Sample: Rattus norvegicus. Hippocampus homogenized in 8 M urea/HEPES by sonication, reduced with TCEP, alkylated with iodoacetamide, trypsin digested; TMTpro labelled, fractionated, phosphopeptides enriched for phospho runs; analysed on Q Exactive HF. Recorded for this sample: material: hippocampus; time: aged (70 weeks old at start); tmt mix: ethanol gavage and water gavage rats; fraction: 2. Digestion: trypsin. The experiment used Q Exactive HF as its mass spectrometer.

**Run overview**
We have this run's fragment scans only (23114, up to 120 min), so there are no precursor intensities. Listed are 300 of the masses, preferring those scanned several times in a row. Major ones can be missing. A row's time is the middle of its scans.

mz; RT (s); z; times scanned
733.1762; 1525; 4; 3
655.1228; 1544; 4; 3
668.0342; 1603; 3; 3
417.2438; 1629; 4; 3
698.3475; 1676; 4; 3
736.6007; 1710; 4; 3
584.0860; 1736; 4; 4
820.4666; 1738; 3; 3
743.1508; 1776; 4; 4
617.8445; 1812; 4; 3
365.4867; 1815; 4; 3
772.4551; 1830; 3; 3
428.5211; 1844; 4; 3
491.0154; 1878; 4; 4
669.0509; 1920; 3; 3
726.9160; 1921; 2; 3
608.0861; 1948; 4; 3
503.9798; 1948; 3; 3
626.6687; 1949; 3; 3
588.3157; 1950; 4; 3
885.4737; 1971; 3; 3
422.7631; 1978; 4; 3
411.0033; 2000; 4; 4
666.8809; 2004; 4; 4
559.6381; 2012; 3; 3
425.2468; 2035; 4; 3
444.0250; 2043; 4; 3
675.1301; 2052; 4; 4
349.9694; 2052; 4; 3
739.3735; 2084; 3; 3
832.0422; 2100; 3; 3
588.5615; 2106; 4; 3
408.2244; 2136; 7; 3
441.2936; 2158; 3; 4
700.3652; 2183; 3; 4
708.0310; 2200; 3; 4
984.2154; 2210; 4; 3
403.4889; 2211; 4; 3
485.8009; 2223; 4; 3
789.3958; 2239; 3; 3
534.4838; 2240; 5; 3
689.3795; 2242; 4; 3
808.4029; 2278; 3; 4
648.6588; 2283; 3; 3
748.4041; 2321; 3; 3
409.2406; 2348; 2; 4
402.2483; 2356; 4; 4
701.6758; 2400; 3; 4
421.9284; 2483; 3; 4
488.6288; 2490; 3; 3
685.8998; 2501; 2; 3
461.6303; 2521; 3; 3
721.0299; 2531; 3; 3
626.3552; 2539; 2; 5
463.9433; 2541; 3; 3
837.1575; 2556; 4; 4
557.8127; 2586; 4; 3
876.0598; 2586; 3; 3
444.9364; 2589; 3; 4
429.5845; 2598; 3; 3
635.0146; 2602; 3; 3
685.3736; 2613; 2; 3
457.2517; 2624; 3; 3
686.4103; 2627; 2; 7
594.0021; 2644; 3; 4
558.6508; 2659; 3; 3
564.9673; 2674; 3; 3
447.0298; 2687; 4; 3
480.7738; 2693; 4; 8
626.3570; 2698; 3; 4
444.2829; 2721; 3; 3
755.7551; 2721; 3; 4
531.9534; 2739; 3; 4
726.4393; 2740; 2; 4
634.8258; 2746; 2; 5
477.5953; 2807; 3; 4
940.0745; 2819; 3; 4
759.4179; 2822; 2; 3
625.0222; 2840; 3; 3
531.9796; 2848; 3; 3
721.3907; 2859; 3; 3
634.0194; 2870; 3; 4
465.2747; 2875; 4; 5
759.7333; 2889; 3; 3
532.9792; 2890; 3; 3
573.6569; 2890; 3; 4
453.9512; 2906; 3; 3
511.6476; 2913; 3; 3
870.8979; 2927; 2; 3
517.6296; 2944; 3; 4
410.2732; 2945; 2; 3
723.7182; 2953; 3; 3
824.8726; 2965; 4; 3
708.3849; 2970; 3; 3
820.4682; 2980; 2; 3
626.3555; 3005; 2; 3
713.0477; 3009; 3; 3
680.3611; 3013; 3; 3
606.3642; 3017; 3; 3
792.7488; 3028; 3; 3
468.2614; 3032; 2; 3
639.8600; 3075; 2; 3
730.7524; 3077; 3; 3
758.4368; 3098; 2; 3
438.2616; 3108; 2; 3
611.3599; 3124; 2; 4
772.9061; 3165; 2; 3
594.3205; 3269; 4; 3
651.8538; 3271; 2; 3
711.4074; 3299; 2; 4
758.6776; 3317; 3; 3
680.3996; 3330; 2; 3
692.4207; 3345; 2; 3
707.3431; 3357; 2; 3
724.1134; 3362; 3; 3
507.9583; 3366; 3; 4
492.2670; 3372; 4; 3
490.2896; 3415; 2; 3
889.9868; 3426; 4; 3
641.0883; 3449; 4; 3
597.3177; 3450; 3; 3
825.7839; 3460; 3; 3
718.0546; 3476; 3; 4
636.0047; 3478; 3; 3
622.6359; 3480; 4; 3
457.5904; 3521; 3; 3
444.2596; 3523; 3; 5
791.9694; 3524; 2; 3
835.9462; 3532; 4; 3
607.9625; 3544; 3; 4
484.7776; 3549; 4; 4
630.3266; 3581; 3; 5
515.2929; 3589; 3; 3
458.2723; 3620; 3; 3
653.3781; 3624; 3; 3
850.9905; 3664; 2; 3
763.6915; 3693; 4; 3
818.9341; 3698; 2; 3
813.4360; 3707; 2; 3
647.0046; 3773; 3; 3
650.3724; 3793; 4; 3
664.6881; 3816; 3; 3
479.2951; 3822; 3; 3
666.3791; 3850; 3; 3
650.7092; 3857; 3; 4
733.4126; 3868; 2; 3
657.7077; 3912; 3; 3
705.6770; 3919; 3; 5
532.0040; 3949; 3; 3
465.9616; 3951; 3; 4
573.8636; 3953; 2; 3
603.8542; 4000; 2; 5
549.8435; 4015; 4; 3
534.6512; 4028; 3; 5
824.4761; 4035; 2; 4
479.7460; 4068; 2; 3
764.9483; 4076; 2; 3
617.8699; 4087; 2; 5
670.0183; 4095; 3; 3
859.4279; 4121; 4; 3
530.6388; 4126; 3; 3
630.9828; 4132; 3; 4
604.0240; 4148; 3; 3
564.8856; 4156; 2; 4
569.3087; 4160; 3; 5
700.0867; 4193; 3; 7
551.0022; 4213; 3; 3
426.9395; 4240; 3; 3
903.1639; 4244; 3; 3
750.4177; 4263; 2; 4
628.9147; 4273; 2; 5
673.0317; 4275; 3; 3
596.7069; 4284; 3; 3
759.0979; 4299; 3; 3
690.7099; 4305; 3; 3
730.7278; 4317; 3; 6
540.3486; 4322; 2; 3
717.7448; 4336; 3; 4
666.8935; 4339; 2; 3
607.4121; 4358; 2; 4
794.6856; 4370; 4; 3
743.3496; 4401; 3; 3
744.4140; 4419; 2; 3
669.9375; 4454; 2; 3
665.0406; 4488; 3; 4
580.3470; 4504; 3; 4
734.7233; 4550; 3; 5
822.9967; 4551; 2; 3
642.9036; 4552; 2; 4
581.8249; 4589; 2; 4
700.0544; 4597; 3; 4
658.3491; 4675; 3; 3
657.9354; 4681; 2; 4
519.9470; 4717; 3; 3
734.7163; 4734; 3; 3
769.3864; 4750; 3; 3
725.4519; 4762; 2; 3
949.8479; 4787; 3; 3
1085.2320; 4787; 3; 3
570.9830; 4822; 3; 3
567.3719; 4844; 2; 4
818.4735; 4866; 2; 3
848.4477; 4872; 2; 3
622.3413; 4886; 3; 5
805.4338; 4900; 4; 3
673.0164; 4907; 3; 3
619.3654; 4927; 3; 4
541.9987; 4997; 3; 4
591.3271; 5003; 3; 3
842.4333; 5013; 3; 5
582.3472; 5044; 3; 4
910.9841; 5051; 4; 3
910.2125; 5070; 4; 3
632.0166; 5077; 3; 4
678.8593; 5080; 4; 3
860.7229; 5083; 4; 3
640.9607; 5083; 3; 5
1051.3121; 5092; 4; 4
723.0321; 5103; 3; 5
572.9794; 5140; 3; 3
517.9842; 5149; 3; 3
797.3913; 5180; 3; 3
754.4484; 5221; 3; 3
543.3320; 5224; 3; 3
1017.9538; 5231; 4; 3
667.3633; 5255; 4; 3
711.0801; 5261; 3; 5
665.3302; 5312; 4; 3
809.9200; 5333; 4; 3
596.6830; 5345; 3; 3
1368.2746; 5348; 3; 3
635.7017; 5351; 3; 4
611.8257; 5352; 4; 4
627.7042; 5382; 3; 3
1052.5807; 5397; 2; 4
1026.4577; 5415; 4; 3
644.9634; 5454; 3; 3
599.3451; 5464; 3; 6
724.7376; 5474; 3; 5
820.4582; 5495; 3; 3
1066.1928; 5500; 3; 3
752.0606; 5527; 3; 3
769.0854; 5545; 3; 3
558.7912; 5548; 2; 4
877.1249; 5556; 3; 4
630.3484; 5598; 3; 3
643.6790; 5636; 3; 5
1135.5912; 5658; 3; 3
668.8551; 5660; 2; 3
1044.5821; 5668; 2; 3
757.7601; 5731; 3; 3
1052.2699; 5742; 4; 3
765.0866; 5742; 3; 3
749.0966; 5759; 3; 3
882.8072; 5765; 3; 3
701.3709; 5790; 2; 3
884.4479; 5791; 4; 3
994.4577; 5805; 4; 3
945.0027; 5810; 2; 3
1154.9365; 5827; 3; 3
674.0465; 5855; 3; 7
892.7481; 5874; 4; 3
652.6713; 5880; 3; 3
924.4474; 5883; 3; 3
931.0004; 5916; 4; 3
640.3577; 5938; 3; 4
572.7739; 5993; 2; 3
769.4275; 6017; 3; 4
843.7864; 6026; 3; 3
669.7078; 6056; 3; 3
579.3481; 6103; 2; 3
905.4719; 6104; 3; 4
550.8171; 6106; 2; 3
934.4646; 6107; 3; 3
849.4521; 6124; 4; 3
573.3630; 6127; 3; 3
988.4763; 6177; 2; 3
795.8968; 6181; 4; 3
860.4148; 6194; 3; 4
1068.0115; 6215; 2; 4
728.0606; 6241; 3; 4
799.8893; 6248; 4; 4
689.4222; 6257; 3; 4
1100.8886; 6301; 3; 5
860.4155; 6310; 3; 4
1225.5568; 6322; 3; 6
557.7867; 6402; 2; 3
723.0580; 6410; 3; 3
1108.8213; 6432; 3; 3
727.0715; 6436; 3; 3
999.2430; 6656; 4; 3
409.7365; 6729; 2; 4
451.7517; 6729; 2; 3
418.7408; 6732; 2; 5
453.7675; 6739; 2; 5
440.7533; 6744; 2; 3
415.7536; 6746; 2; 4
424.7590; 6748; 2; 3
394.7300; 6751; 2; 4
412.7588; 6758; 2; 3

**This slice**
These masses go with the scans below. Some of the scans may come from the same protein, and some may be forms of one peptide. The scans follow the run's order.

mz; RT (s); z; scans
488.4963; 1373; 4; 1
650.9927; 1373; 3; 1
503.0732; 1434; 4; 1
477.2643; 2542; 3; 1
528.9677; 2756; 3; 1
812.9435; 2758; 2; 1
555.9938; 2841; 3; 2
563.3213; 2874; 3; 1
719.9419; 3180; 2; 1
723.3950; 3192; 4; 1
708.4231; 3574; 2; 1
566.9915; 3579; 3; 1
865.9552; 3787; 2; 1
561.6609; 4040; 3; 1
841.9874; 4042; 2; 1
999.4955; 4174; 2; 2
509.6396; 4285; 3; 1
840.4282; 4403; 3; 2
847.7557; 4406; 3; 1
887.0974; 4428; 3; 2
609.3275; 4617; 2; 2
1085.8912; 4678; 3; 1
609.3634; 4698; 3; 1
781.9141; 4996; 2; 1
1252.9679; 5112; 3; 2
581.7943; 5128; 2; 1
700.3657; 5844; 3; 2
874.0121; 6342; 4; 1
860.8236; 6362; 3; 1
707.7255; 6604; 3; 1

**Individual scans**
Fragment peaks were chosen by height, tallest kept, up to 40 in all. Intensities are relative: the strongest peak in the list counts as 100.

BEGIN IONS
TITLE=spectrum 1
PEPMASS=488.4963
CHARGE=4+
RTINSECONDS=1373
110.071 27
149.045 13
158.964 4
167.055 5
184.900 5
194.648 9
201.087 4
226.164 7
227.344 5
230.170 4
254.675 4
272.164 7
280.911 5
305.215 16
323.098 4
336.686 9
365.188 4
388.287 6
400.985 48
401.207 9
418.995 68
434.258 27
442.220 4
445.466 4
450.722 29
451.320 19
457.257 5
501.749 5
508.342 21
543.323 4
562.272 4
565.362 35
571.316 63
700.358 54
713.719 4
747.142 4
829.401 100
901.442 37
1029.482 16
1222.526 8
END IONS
Annotated peaks: 829.401 b4; 571.316 b2; 700.358 b3; 565.362 y3; 450.722 b5²⁺; 110.071 H immonium; 434.258 b1; 508.342 y2; 451.320 y1; 1029.482 b6; 305.215 intact tag; 226.164 y1²⁺; 254.675 y2²⁺; 201.087 int. EA; 543.323 a2
Proposed peptides:
  (+304.21)-EHEEAENNEGGK(+304.21) (high)
Protein: Solute carrier family 12 member 5 (Slc12a5, Q63633)

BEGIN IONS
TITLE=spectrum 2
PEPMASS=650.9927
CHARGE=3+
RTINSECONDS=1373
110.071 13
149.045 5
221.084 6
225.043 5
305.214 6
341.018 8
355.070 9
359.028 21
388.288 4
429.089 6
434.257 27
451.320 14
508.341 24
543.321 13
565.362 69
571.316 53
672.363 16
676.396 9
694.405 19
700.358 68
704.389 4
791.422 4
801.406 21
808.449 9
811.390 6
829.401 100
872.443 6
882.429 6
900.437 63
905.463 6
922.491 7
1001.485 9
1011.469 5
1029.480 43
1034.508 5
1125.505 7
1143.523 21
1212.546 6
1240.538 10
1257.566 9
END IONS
Same neutral mass as scan 1, at another charge and at about the same time. Recurring here: that scan's b1, b2, b3, b4, b6, y1, y2 and y3.
Annotated peaks: 829.401 b4; 565.362 y3; 700.358 b3; 900.437 b5; 571.316 b2; 1029.480 b6; 434.257 b1; 508.341 y2; 1143.523 b7; 801.406 a4; 694.405 y4; 672.363 a3; 451.320 y1; 543.321 a2; 110.071 H immonium; 1240.538 b8-NH3; 1257.566 b8; 1001.485 a6; 676.396 y4-H2O; 808.449 y5; 922.491 y6; 1125.505 b7-H2O; 305.214 intact tag; 872.443 a5; 882.429 b5-H2O; 811.390 b4-H2O; 905.463 y6-NH3; 1034.508 y7-NH3; 1011.469 b6-H2O; 791.422 y5-NH3
Proposed peptides:
  (+304.21)-EHEEAENNEGGK(+304.21) (high)
Protein: Solute carrier family 12 member 5 (Slc12a5, Q63633)

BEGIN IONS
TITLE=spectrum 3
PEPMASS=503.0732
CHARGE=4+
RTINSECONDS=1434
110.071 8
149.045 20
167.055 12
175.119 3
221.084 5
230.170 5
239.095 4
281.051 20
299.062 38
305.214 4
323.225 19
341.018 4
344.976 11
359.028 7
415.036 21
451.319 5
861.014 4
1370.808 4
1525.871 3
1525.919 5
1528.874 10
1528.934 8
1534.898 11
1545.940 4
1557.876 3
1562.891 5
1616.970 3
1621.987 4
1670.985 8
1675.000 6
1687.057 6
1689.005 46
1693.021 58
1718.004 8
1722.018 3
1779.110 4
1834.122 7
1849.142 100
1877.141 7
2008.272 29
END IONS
Annotated peaks: no assignments
Proposed peptides: none found

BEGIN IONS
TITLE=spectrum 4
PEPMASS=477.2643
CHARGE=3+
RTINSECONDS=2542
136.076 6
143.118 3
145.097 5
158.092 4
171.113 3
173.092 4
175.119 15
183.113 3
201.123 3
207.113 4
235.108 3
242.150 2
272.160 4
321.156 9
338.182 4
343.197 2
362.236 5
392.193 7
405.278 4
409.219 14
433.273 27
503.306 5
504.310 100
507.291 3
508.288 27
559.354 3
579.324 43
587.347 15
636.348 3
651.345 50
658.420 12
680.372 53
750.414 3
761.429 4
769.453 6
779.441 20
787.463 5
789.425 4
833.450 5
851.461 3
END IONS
Annotated peaks: 504.310 b3; 680.372 y6; 651.345 b4; 579.324 y5; 508.288 y4; 433.273 b2; 779.441 y7; 587.347 b4-CH4SO; 175.119 y1; 409.219 y3; 321.156 y2-NH3; 392.193 y3-NH3; 136.076 Y immonium; 787.463 b6-CH4SO; 833.450 b6-H2O; 145.097 int. TA-CO; 362.236 b1; 173.092 int. TA; 405.278 a2; 338.182 y2; 158.092 y1-NH3; 207.113 int. AY-CO; 272.160 int. VTA; 761.429 y7-H2O; 851.461 b6; 171.113 int. AV; 201.123 int. VT; 750.414 b5; 183.113 int. VT-H2O; 143.118 int. AV-CO; 235.108 int. AY; 242.150 int. AVA; 343.197 int. TAVA
Proposed peptides:
  (+304.21)-GAAM(+15.99)VTAVAYR (high)
Protein: Hexokinase-1 (Hk1, P05708) (or a close relative)

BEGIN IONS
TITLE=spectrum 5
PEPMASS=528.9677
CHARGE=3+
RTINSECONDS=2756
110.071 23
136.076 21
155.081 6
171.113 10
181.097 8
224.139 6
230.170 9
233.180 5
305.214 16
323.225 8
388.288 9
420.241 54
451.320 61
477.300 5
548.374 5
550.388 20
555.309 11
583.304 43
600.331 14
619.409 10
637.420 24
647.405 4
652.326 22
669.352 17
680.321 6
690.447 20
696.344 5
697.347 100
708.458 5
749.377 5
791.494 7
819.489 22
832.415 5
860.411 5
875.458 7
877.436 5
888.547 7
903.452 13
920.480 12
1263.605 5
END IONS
Annotated peaks: 697.347 b3; 451.320 y1; 420.241 b1; 583.304 b2; 637.420 y3; 136.076 Y immonium; 690.447 y4-H2O; 550.388 y2; 669.352 a3; 305.214 intact tag; 555.309 a2; 619.409 y3-H2O; 181.097 int. PT(-18.01); 888.547 y6; 791.494 y5; 155.081 int. T(-18.01)A; 680.321 b3-NH3; 708.458 y4; 877.436 b5; 860.411 b5-NH3
Proposed peptides:
  (+304.21)-DYNPT(-18.01)ASVK(+304.21) (fairly high)
Protein: Hexokinase-1 (Hk1, P05708)

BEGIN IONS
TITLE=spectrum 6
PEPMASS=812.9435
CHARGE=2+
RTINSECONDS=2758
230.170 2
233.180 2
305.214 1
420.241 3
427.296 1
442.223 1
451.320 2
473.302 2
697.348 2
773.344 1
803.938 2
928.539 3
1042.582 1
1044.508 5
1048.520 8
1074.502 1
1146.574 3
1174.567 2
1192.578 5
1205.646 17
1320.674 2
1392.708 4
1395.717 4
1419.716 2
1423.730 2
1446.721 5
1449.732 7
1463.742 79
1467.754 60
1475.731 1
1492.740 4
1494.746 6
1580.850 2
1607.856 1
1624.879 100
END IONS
Annotated peaks: no assignments
Proposed peptides: not identified

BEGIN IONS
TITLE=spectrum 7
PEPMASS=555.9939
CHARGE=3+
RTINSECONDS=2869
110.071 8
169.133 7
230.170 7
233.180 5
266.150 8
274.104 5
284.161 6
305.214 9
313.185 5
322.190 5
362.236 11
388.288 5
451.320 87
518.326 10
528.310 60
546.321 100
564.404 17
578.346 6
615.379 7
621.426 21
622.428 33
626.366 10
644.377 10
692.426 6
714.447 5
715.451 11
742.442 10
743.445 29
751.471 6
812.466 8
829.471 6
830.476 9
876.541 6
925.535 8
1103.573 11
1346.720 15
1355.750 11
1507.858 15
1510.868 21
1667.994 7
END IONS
Annotated peaks: 546.321 b3; 451.320 y1; 528.310 b3-H2O; 621.426 y3; 564.404 y2; 362.236 b1; 742.442 b5; 518.326 a3; 305.214 intact tag; 266.150 int. SPV-H2O; 284.161 int. SPV; 829.471 b6; 714.447 a5; 274.104 int. SEG
Proposed peptides:
  (+304.21)-GPSPVSSEGIK(+304.21) (high)
Protein: Solute carrier family 12 member 5 (Slc12a5, Q63633)

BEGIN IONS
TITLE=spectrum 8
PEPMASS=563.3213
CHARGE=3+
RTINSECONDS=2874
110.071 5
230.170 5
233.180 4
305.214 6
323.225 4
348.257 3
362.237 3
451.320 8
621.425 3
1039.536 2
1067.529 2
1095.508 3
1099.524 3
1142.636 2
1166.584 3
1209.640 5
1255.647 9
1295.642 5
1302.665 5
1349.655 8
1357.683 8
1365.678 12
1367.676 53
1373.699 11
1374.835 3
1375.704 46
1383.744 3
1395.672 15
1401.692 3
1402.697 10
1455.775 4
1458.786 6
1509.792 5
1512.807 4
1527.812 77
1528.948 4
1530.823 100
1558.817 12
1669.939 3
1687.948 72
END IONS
Annotated peaks: 1687.948 parent; 451.320 y1; 305.214 intact tag; 362.237 b1; 621.425 y3; 1142.636 y8; 1067.529 b8; 1039.536 a8
Proposed peptides:
  (+304.21)-GPSPVSSEGIK(+304.21) with a sodium ion in place of a proton (+21.982 Da) (unlocalised) (very low)
Protein: Solute carrier family 12 member 5 (Slc12a5, Q63633), if the peptide is right

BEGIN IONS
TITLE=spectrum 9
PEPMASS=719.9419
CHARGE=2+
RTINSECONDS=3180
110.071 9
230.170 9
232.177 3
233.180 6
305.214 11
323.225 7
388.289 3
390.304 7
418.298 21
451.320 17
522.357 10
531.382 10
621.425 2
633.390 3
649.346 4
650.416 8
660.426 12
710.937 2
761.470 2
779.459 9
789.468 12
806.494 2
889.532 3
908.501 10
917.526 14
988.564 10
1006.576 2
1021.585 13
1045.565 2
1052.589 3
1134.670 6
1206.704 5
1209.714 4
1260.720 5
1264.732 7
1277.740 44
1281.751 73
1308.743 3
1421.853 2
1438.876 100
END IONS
Annotated peaks: 1438.876 parent; 418.298 b1; 451.320 y1; 917.526 b5; 1021.585 y6; 789.468 b4; 660.426 b3; 305.214 intact tag; 522.357 y2; 988.564 b6; 531.382 b2; 908.501 y5; 779.459 y4; 650.416 y3; 390.304 a1; 633.390 y3-NH3; 889.532 a5; 710.937 parent-H2O²⁺; 761.470 a4
Proposed peptides:
  (+304.21)-LLEEQAK(+304.21) (fairly high)
  (+304.21)-LIEEQAK(+304.21) (very low)
The I/L forms fit the peaks equally well.
Protein: Citron rho-interacting kinase (Cit, E9PSL7)

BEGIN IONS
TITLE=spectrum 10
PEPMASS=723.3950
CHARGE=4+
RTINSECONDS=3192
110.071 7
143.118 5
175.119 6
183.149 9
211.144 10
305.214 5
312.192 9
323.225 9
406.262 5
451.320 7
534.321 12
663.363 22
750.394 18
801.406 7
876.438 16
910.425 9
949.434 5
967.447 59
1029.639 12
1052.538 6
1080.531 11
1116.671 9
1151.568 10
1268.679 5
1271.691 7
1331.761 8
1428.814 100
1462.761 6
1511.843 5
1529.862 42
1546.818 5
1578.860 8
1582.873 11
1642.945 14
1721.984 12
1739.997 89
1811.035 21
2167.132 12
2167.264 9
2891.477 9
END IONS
Annotated peaks: 1428.814 y10; 1739.997 y13; 967.447 b6; 1529.862 y11; 663.363 b3; 1811.035 y14; 750.394 b4; 1642.945 y12; 534.321 b2; 1029.639 y6; 1721.984 y13-H2O; 1080.531 b7; 211.144 int. PL; 1151.568 b8; 910.425 b5; 183.149 int. PL-CO; 1116.671 y7; 312.192 int. PLT; 1331.761 y9; 1462.761 b11; 175.119 y1; 1052.538 a7; 305.214 intact tag; 406.262 b1; 949.434 b6-H2O; 1511.843 y11-H2O
Proposed peptides:
  (+304.21)-TQESC(+57.02)GIAPLTPSQSPK(+304.21)PEVR (high)
Protein: Heat shock protein family A (Hsp70) member 12B (Hspa12b, A0A8I5Y935)

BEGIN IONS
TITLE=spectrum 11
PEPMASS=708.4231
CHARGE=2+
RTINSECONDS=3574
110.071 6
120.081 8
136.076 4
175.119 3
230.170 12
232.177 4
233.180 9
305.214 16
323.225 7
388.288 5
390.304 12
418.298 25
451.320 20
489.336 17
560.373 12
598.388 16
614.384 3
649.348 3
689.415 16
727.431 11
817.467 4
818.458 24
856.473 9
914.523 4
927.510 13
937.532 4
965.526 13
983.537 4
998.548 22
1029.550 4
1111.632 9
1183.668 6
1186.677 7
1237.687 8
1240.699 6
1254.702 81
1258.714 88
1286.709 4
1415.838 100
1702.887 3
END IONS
Annotated peaks: 1415.838 parent; 418.298 b1; 818.458 b5; 998.548 y6; 451.320 y1; 489.336 b2; 598.388 y2; 689.415 b4; 305.214 intact tag; 927.510 y5; 965.526 b6; 390.304 a1; 560.373 b3; 727.431 y3; 856.473 y4; 120.081 F immonium; 937.532 a6
Proposed peptides:
  (+304.21)-LAAEEFK(+304.21) (high)
Protein: Citron rho-interacting kinase (Cit, E9PSL7)

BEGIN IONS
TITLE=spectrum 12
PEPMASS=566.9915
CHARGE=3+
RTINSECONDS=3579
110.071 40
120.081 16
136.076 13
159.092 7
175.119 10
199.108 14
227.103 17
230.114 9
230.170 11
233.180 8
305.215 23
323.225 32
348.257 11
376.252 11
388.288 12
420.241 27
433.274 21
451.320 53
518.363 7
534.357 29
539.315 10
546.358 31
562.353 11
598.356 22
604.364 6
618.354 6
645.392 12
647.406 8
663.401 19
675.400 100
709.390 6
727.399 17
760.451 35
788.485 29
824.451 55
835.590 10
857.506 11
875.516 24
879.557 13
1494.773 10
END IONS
Annotated peaks: 675.400 b4; 824.451 y4; 451.320 y1; 760.451 y4-CH4SO; 546.358 b3; 788.485 b5; 534.357 y2-CH4SO; 875.516 b6; 305.215 intact tag; 598.356 y2; 433.274 b2; 663.401 y3-CH4SO; 727.399 y3; 227.103 int. PE; 199.108 int. PE-CO; 348.257 a1; 376.252 b1; 857.506 b6-H2O; 647.406 a4; 518.363 a3; 709.390 y3-H2O
Proposed peptides:
  (+304.21)-AGLELSPEM(+15.99)K(+304.21) (high)
Protein: Calbindin (Calb1, P07171)

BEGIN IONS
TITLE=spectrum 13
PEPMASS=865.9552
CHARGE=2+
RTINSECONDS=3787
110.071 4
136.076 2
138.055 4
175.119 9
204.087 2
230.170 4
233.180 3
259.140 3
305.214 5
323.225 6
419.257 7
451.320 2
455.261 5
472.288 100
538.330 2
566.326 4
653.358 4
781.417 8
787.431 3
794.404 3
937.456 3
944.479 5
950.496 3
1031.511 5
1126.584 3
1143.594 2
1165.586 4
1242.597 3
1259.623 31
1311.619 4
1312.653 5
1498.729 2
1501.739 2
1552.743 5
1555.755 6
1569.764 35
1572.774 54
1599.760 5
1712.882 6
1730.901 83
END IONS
Annotated peaks: 472.288 y4; 1730.901 parent; 1259.623 b8; 175.119 y1; 781.417 b4; 419.257 b1; 455.261 y4-NH3; 944.479 b5; 1031.511 b6; 1312.653 y11; 305.214 intact tag; 566.326 b2; 1165.586 y10; 653.358 b3; 259.140 y2-NH3; 1242.597 b8-NH3; 1126.584 b7-H2O; 950.496 y8; 787.431 y7; 538.330 a2; 136.076 Y immonium
Proposed peptides:
  (+304.21)-NFSQYSIDPVTR (high)
Protein: F-actin monooxygenase (Mical3, A0A8I6A4K7)

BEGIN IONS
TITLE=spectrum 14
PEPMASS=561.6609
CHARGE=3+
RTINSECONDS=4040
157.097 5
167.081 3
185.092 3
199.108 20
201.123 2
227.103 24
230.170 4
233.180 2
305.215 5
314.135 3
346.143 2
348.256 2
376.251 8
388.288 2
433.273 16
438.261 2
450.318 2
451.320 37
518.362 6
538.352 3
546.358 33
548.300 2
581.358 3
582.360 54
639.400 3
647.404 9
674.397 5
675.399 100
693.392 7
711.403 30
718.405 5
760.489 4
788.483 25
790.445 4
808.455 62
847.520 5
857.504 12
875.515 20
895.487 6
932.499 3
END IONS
Compared with scan 12, this peptide measures about 15.99 Da lighter. Recurring here: that scan's b1, b2, b3, b4, b5, b6 and y1. Moved by the same mass: that scan's y2 to 582.360, y3 to 711.403, y4 to 808.455.
Annotated peaks: 675.399 b4; 808.455 y4; 582.360 y2; 451.320 y1; 546.358 b3; 711.403 y3; 788.483 b5; 227.103 int. PE; 199.108 int. PE-CO; 875.515 b6; 433.273 b2; 857.504 b6-H2O; 647.404 a4; 376.251 b1; 693.392 y3-H2O; 518.362 a3; 895.487 y5; 847.520 a6; 157.097 int. SP-CO; 305.215 intact tag; 760.489 a5; 790.445 y4-H2O; 185.092 int. SP; 314.135 int. SPE; 167.081 int. SP-H2O; 201.123 int. LS; 348.256 a1
Proposed peptides:
  (+304.21)-AGLELSPEMK(+304.21) (high)
Protein: Calbindin (Calb1, P07171)

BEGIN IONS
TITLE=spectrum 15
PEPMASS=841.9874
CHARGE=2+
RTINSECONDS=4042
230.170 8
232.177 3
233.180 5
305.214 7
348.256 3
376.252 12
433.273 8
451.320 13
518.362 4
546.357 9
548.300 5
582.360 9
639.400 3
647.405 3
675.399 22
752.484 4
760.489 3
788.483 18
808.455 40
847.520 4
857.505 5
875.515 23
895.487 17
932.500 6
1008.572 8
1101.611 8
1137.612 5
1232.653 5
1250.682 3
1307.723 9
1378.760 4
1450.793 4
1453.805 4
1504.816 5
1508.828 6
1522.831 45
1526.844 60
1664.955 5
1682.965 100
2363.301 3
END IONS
The same neutral mass as scan 14, in a different charge state and at about the same time. Shared peaks include scan 14's b3, b4, b5, b6, y1, y2, y4 and y5.
Annotated peaks: 1682.965 parent; 808.455 y4; 875.515 b6; 675.399 b4; 788.483 b5; 895.487 y5; 451.320 y1; 376.252 b1; 546.357 b3; 582.360 y2; 1307.723 y9; 1008.572 y6; 1101.611 b8; 433.273 b2; 305.214 intact tag; 1137.612 y7; 1232.653 b9; 857.505 b6-H2O; 518.362 a3; 847.520 a6; 647.405 a4; 348.256 a1; 760.489 a5
Proposed peptides:
  (+304.21)-AGLELSPEMK(+304.21) (high)
Protein: Calbindin (Calb1, P07171)

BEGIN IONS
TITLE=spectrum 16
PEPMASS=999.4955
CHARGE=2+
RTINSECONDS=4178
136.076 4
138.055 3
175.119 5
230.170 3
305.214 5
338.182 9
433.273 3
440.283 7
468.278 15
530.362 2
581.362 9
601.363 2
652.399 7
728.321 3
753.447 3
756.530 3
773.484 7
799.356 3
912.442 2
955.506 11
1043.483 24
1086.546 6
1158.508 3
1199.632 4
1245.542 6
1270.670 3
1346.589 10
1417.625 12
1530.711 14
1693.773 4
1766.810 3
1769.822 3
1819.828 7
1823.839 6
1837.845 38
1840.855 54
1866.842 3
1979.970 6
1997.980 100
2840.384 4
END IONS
Annotated peaks: 1997.980 parent; 1043.483 y9; 468.278 b1; 1530.711 y14; 1417.625 y13; 955.506 b6; 1346.589 y12; 581.362 b2; 338.182 y2; 652.399 b3; 440.283 a1; 1086.546 b7; 1245.542 y11; 175.119 y1; 305.214 intact tag; 1199.632 b8; 136.076 Y immonium; 753.447 b4; 799.356 y7; 728.321 y6; 1158.508 y10; 1270.670 b9; 912.442 y8
Proposed peptides:
  (+304.21)-YLATSDMLASSSEYR (high)
Protein: Endoplasmic reticulum metallopeptidase 1 (Ermp1, Q6UPR8)

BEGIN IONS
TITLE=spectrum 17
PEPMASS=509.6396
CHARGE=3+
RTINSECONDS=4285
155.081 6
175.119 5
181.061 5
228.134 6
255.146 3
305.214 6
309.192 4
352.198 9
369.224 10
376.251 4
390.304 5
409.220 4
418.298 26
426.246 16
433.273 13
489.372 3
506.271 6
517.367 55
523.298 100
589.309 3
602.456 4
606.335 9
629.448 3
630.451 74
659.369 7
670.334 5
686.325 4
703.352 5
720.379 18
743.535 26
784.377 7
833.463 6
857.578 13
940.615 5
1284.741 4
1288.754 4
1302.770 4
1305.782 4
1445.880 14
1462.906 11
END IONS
Annotated peaks: 523.298 y5; 630.451 b3; 517.367 b2; 743.535 b4; 418.298 b1; 720.379 y7-CH4SO; 426.246 y4; 857.578 b5; 369.224 y3; 606.335 y6-CH4SO; 352.198 y3-NH3; 784.377 y7; 305.214 intact tag; 833.463 y8-CH4SO; 506.271 y5-NH3; 155.081 int. PG; 228.134 int. LN; 175.119 y1; 670.334 y6; 390.304 a1; 940.615 b6-CH4SO; 602.456 a3; 409.220 y4-NH3; 489.372 a2; 255.146 y2-NH3
Proposed peptides:
  (+304.21)-LVLLNM(+15.99)PGPPR (high)
Protein: Solute carrier family 12 member 5 (Slc12a5, Q63633)

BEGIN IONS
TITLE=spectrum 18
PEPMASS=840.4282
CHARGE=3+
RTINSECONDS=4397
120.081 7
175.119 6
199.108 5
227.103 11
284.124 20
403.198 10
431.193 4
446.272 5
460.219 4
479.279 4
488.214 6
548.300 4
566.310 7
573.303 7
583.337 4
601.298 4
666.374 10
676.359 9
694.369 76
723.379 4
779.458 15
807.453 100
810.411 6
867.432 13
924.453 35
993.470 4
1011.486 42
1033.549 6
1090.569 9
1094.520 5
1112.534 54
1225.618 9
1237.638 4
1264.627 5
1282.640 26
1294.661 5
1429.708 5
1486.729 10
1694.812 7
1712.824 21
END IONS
Annotated peaks: 807.453 b5; 694.369 b4; 1112.534 y11; 1011.486 y10; 924.453 y9; 1282.640 y13; 1712.824 y17; 284.124 int. PEG; 779.458 a5; 867.432 y8; 227.103 int. PE; 1486.729 y15; 666.374 a4; 1225.618 y12; 676.359 b4-H2O; 1090.569 b8; 120.081 F immonium; 566.310 b3; 1694.812 y17-H2O; 488.214 int. PEGFG; 1033.549 b7; 810.411 y7; 175.119 y1; 1429.708 y14; 1294.661 b10; 446.272 y4; 1094.520 y11-H2O; 199.108 int. PE-CO; 1264.627 y13-H2O; 548.300 b3-H2O; 1237.638 b9; 723.379 y6; 479.279 b2; 993.470 y10-H2O; 601.298 int. PEGFGL; 431.193 int. PEGF
Proposed peptides:
  (+304.21)-SSSQIPEGFGLTSGGSNYSLAR (high)
Protein: WD repeat-containing protein 7 (Wdr7, Q9ERH3)

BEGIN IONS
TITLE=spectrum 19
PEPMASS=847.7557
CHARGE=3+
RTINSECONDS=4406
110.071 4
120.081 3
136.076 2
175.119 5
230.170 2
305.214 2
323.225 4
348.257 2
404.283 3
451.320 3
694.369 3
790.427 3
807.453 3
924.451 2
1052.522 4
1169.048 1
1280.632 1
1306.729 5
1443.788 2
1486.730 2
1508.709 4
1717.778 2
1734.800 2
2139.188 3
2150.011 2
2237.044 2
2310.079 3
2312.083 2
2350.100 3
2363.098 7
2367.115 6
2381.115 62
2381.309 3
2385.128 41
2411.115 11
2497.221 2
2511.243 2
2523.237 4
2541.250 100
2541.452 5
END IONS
Annotated peaks: 2541.250 parent; 175.119 y1; 694.369 b4; 120.081 F immonium; 790.427 b5-NH3; 807.453 b5; 2350.100 b21-NH3; 1486.730 y15; 2150.011 y21; 136.076 Y immonium; 1734.800 y17; 305.214 intact tag; 1717.778 y17-NH3; 924.451 y9
Proposed peptides:
  (+304.21)-SSSQIPEGFGLTSGGSNYSLAR with a sodium ion in place of a proton (+21.982 Da); the site is not settled (low)
Protein: WD repeat-containing protein 7 (Wdr7, Q9ERH3), if the peptide is right

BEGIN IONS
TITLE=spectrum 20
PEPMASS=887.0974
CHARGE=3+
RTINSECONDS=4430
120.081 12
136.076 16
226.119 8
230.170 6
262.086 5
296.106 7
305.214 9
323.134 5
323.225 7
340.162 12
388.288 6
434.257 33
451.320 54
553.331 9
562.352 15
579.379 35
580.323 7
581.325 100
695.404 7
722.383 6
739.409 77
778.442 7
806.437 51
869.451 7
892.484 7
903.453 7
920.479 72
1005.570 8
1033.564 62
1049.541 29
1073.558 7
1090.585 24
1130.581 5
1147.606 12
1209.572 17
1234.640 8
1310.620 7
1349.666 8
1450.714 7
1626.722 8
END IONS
Annotated peaks: 581.325 b2; 739.409 y3; 920.479 b5; 1033.564 b6; 451.320 y1; 806.437 b4; 579.379 y2; 434.257 b1; 1049.541 y5; 1090.585 b7; 1209.572 y6; 136.076 Y immonium; 562.352 y2-NH3; 120.081 F immonium; 1147.606 b8; 340.162 int. PQN; 305.214 intact tag; 553.331 a2; 1349.666 b10; 1005.570 a6; 1234.640 b9; 1626.722 y11; 226.119 int. PQ; 892.484 a5; 1073.558 b7-NH3; 778.442 a4; 1310.620 y7; 903.453 b5-NH3; 869.451 y4-NH3; 1450.714 b11; 722.383 y3-NH3; 1130.581 b8-NH3; 262.086 int. TC(+57.02)
Proposed peptides:
  (+304.21)-EFPQNLGGSDTC(+57.02)YFC(+57.02)QK(+304.21) (high)
Protein: F-actin monooxygenase (Mical3, A0A8I6A4K7)

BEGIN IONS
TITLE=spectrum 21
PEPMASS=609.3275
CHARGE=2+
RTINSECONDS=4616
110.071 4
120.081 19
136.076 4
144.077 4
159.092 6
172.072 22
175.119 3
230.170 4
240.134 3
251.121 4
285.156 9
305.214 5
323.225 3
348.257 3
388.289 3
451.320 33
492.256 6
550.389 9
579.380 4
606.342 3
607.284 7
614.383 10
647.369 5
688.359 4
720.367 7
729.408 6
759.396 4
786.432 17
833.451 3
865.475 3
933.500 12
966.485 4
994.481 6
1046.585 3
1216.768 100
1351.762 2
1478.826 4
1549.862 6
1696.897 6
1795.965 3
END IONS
Annotated peaks: no assignments
Proposed peptides: not identified

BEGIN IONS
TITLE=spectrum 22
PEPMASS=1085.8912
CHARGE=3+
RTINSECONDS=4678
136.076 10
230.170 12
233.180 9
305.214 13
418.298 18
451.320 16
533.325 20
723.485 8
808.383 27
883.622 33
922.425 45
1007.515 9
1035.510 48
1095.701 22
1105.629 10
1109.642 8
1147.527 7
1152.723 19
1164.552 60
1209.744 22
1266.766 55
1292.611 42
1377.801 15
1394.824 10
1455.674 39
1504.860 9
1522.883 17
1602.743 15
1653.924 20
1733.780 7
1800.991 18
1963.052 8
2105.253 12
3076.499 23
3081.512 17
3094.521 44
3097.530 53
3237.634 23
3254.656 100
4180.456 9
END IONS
Annotated peaks: 1164.552 b7; 1266.766 y7; 1035.510 b6; 922.425 b5; 1292.611 b8; 1455.674 b9; 883.622 y2; 808.383 b4; 1095.701 y4; 1209.744 y6; 1653.924 y10; 533.325 b2; 1152.723 y5; 418.298 b1; 1800.991 y11; 1522.883 y9; 451.320 y1; 1602.743 b10; 1377.801 y8-NH3; 305.214 intact tag; 136.076 Y immonium; 1394.824 y8; 1007.515 a6; 1504.860 y9-H2O; 1733.780 b11; 1147.527 b7-NH3
Proposed peptides:
  (+304.21)-IDC(+57.02)DNLEQYFMQQGGGPDK(+304.21)K(+304.21) (high)
Protein: ATP-dependent RNA helicase DDX1 (Ddx1, Q641Y8)

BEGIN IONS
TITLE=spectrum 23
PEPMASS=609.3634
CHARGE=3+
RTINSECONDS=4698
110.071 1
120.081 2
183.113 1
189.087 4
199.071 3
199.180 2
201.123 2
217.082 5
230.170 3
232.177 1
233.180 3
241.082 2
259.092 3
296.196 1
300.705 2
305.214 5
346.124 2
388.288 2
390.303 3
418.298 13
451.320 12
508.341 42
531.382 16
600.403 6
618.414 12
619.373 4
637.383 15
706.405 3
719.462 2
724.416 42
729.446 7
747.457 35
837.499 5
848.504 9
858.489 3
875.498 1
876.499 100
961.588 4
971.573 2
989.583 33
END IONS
Annotated peaks: 876.499 b5; 724.416 y4; 508.341 y2; 747.457 b4; 989.583 b6; 531.382 b2; 637.383 y3; 418.298 b1; 451.320 y1; 618.414 b3; 848.504 a5; 729.446 b4-H2O; 600.403 b3-H2O; 837.499 y5; 217.082 int. SE; 305.214 intact tag; 619.373 y3-H2O; 961.588 a6; 189.087 int. SE-CO; 706.405 y4-H2O; 259.092 int. EE; 858.489 b5-H2O; 199.071 int. SE-H2O; 390.303 a1; 346.124 int. SEE; 719.462 a4; 201.123 int. LS; 241.082 int. EE-H2O; 971.573 b6-H2O; 183.113 int. LS-H2O
Proposed peptides:
  (+304.21)-ILSEELISEGK(+304.21) (high)
Protein: ADP-sugar pyrophosphatase (Nudt5, Q6AY63)

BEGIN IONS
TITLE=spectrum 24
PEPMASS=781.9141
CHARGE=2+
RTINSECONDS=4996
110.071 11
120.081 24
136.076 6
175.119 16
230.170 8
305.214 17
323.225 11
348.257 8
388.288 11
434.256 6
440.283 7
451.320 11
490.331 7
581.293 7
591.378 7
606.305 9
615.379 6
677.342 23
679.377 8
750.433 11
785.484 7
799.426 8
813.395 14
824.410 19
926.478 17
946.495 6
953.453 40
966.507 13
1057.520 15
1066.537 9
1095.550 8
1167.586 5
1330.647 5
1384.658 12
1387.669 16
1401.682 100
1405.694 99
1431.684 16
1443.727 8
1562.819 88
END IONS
Annotated peaks: 1562.819 parent; 120.081 F immonium; 305.214 intact tag; 926.478 b5; 175.119 y1; 1057.520 b6; 813.395 b4; 966.507 y8; 750.433 y6; 1095.550 y9; 440.283 a1; 136.076 Y immonium
Proposed peptides:
  (+304.21)-YESELMIFAR (high)
Protein: F-actin monooxygenase (Mical3, A0A8I6A4K7)

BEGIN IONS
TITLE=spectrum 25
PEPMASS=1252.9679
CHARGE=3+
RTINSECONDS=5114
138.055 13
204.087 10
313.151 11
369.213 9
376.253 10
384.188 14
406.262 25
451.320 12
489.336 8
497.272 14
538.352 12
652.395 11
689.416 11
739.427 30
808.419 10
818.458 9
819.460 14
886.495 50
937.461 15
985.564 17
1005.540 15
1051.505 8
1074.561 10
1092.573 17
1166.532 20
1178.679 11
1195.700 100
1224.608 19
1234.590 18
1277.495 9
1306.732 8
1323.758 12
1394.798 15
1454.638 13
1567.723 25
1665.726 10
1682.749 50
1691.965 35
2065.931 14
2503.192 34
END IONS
Annotated peaks: 1195.700 y8; 886.495 y5; 1682.749 b13; 1691.965 y13; 739.427 y4; 406.262 b1; 1567.723 b12; 1166.532 b8; 985.564 y6; 937.461 b6; 1394.798 y10; 384.188 int. PSQA; 497.272 int. PSLAQ; 2065.931 b17; 1454.638 b11; 1323.758 y9; 451.320 y1; 538.352 y2; 1178.679 y8-NH3; 652.395 y3; 313.151 int. PSQ; 808.419 b5; 1665.726 b13-NH3; 369.213 int. APSL; 1051.505 b7; 1306.732 y9-NH3
Proposed peptides:
  (+304.21)-TPSSMENDSSNLDPSQAPSLAQPLVFSNSK(+304.21) (high)
Protein: Ubiquitin associated protein 2-like (Ubap2l, A0A8I5ZUK2)

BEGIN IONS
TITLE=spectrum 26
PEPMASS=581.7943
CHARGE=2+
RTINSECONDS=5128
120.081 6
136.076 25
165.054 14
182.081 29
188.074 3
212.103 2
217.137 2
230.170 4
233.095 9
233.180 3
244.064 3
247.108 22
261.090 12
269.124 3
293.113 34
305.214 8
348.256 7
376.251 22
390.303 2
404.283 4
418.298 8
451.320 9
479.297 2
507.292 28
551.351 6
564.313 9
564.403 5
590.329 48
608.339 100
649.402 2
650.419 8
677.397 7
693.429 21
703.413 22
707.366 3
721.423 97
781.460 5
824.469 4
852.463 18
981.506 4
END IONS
Annotated peaks: 608.339 b3; 721.423 b4; 590.329 b3-H2O; 293.113 y2-H2O; 182.081 y1; 507.292 b2; 136.076 Y immonium; 376.251 b1; 703.413 b4-H2O; 693.429 a4; 852.463 b5; 261.090 int. ME; 233.095 int. MT; 305.214 intact tag; 348.256 a1; 824.469 a5; 981.506 b6; 479.297 a2
Proposed peptides:
  (+304.21)-AMTLMEY (high)
Protein: Epsin-1 (Epn1, O88339)

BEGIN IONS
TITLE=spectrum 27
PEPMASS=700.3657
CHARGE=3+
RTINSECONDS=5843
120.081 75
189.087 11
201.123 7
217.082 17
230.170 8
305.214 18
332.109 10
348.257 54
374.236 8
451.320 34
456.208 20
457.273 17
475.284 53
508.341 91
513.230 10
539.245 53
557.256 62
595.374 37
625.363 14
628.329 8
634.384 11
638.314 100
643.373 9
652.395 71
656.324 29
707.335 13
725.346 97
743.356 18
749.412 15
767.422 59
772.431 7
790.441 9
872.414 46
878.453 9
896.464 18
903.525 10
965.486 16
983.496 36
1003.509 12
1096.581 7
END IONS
Annotated peaks: 638.314 b3-H2O; 725.346 b4-H2O; 508.341 y2; 120.081 F immonium; 652.395 y4; 557.256 b2; 767.422 y5; 539.245 b2-H2O; 872.414 b5-H2O; 595.374 y3; 983.496 y7; 451.320 y1; 656.324 b3; 456.208 b1; 743.356 b4; 305.214 intact tag; 896.464 y6; 217.082 int. SE; 965.486 y7-H2O; 749.412 y5-H2O; 1003.509 b6; 189.087 int. SE-CO; 634.384 y4-H2O; 332.109 int. SED; 878.453 y6-H2O; 628.329 a3; 201.123 int. TV; 1096.581 y8
Proposed peptides:
  (+304.21)-C(+47.98)TVSFLLSEDGSGK(+304.21) (fairly high)
Protein: Hexokinase-1 (Hk1, P05708)

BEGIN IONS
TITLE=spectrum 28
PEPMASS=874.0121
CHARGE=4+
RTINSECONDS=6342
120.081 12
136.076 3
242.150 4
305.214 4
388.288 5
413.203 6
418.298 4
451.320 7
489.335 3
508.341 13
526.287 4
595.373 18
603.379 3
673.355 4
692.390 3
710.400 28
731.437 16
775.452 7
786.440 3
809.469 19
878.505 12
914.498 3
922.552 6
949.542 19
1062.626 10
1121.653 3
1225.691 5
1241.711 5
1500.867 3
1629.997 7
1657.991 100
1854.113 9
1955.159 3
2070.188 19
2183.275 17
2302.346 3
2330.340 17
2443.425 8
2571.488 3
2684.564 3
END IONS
Annotated peaks: 1657.991 b9; 710.400 y4; 2070.188 b13; 809.469 y5; 949.542 b6; 595.373 y3; 2183.275 b14; 2330.340 b15; 731.437 b4; 508.341 y2; 878.505 b5; 120.081 F immonium; 1062.626 b7; 1854.113 b11; 2443.425 b16; 451.320 y1; 1629.997 a9; 413.203 int. PVTD; 922.552 y6; 1225.691 b8; 526.287 int. PVTDL; 673.355 int. PVTDLF; 242.150 int. LQ; 418.298 b1; 305.214 intact tag; 1955.159 b12; 603.379 b3; 2302.346 a15; 2684.564 b18; 2571.488 b17; 136.076 Y immonium; 692.390 y4-H2O; 489.335 b2
Proposed peptides:
  (+304.21)-LANQFALYK(+304.21)PVTDLFLQLVDSGK(+304.21) (high)
Protein: Leucine-rich PPR motif-containing protein, mitochondrial (Lrpprc, Q5SGE0)

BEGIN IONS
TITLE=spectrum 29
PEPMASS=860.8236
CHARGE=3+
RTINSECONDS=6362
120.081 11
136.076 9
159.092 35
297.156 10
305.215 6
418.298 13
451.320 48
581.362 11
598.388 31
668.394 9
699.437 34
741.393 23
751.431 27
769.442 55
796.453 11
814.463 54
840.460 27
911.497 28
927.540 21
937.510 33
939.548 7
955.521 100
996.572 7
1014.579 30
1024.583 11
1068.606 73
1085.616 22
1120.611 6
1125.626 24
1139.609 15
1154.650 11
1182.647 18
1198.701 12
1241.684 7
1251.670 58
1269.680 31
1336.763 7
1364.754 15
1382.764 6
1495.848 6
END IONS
Annotated peaks: 955.521 b5; 1068.606 b6; 1251.670 b9-H2O; 769.442 b4; 814.463 y4; 451.320 y1; 159.092 W immonium; 699.437 y3; 937.510 b5-H2O; 598.388 y2; 1269.680 b9; 1014.579 y6; 751.431 b4-H2O; 1125.626 b7; 1085.616 y7; 927.540 y5; 1182.647 b8; 1364.754 b10-H2O; 418.298 b1; 1198.701 y8; 120.081 F immonium; 581.362 b2; 796.453 y4-H2O; 1154.650 a8; 668.394 b3; 136.076 Y immonium; 1241.684 a9; 996.572 y6-H2O; 1382.764 b10; 1495.848 b11; 305.215 intact tag
Proposed peptides:
  (+304.21)-LYSTWIGGSILASLDTFK(+304.21) (high)
Protein: Alpha-centractin (Actr1a, P85515)

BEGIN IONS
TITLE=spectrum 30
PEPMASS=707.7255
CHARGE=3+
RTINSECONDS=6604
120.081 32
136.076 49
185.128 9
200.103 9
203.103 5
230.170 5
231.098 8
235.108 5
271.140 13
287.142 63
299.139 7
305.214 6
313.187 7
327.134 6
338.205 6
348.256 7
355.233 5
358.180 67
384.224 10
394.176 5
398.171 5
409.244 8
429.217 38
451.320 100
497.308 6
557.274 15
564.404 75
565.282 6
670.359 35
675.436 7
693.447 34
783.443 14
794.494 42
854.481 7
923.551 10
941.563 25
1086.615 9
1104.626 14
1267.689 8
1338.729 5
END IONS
Annotated peaks: 451.320 y1; 564.404 y2; 358.180 b3; 287.142 b2; 136.076 Y immonium; 794.494 y4; 429.217 b4; 670.359 b6; 693.447 y3; 120.081 F immonium; 941.563 y5; 557.274 b5; 783.443 b7; 1104.626 y6; 271.140 int. AAQ; 923.551 y5-H2O; 384.224 int. IAAQ; 185.128 int. IA; 1086.615 y6-H2O; 200.103 int. AQ; 1267.689 y7; 231.098 int. TE; 675.436 y3-H2O; 313.187 int. AQL; 854.481 b8; 299.139 int. YY-CO; 305.214 intact tag; 327.134 int. YY; 235.108 int. AY; 1338.729 y8; 355.233 int. QLL; 398.171 int. AYY; 203.103 int. TE-CO
Proposed peptides:
  (+42.01)-MIAAQLLAYYFTELK(+304.21) (high)
Protein: Hexokinase-1 (Hk1, P05708)

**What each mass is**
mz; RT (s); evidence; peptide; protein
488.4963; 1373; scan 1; (+304.21)-EHEEAENNEGGK(+304.21); Slc12a5
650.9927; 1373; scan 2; (+304.21)-EHEEAENNEGGK(+304.21); Slc12a5
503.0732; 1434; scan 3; unassigned; -
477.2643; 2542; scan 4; (+304.21)-GAAM(+15.99)VTAVAYR; Hk1 (or a close relative)
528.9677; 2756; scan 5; (+304.21)-DYNPT(-18.01)ASVK(+304.21); Hk1
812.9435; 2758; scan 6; unassigned; -
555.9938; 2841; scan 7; (+304.21)-GPSPVSSEGIK(+304.21); Slc12a5
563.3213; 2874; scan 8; (+304.21)-GPSPVSSEGIK(+304.21) and a sodium ion in place of a proton (+21.982 Da), position not fixed by the fragments (only a guess); Slc12a5, if the peptide is right
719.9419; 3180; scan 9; (+304.21)-LLEEQAK(+304.21); Cit
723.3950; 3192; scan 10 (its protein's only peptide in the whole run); (+304.21)-TQESC(+57.02)GIAPLTPSQSPK(+304.21)PEVR; Hspa12b (rests on one peptide)
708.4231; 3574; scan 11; (+304.21)-LAAEEFK(+304.21); Cit
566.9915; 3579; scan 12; (+304.21)-AGLELSPEM(+15.99)K(+304.21); Calb1
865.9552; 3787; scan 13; (+304.21)-NFSQYSIDPVTR; Mical3
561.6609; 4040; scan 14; (+304.21)-AGLELSPEMK(+304.21); Calb1
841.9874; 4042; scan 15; (+304.21)-AGLELSPEMK(+304.21); Calb1
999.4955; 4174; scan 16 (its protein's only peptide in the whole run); (+304.21)-YLATSDMLASSSEYR; Ermp1 (rests on one peptide)
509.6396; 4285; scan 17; (+304.21)-LVLLNM(+15.99)PGPPR; Slc12a5
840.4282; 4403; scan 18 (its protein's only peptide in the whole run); (+304.21)-SSSQIPEGFGLTSGGSNYSLAR; Wdr7 (rests on one peptide)
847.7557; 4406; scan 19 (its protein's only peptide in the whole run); (+304.21)-SSSQIPEGFGLTSGGSNYSLAR plus a sodium ion in place of a proton (+21.982 Da), site not determined (only a guess); Wdr7, if the peptide is right (rests on one peptide)
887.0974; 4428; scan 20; (+304.21)-EFPQNLGGSDTC(+57.02)YFC(+57.02)QK(+304.21); Mical3
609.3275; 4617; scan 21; unassigned; -
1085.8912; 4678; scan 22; (+304.21)-IDC(+57.02)DNLEQYFMQQGGGPDK(+304.21)K(+304.21); Ddx1
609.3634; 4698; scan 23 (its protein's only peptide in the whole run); (+304.21)-ILSEELISEGK(+304.21); Nudt5 (rests on one peptide)
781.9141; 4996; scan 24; (+304.21)-YESELMIFAR; Mical3
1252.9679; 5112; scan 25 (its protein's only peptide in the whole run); (+304.21)-TPSSMENDSSNLDPSQAPSLAQPLVFSNSK(+304.21); Ubap2l (rests on one peptide)
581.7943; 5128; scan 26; (+304.21)-AMTLMEY; Epn1
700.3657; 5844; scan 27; (+304.21)-C(+47.98)TVSFLLSEDGSGK(+304.21); Hk1
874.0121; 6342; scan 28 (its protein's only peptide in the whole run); (+304.21)-LANQFALYK(+304.21)PVTDLFLQLVDSGK(+304.21); Lrpprc (rests on one peptide)
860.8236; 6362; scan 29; (+304.21)-LYSTWIGGSILASLDTFK(+304.21); Actr1a
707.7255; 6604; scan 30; (+42.01)-MIAAQLLAYYFTELK(+304.21); Hk1

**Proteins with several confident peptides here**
- Scans 1, 2, 7 and 17: 3 peptides of Solute carrier family 12 member 5 (Slc12a5, Q63633). These scans cover residues 100-111, 1043-1053 and 1092-1102 of its 1139 residues. Scan 8 may belong here too.
- Scans 4, 5, 27 and 30: 4 peptides of Hexokinase-1 (Hk1, P05708). These scans cover residues 1-15, 54-62, 452-462 and 886-899 of its 918 residues. 1 of the peptides could also come from a close relative.
- Scans 9 and 11: 2 peptides of Citron rho-interacting kinase (Cit, E9PSL7). These scans cover residues 593-599 and 1193-1199 of its 2055 residues.
- Scans 13, 20 and 24: 3 peptides of F-actin monooxygenase (Mical3, A0A8I6A4K7). These scans cover residues 459-470, 905-921 and 2108-2117 of its 2200 residues.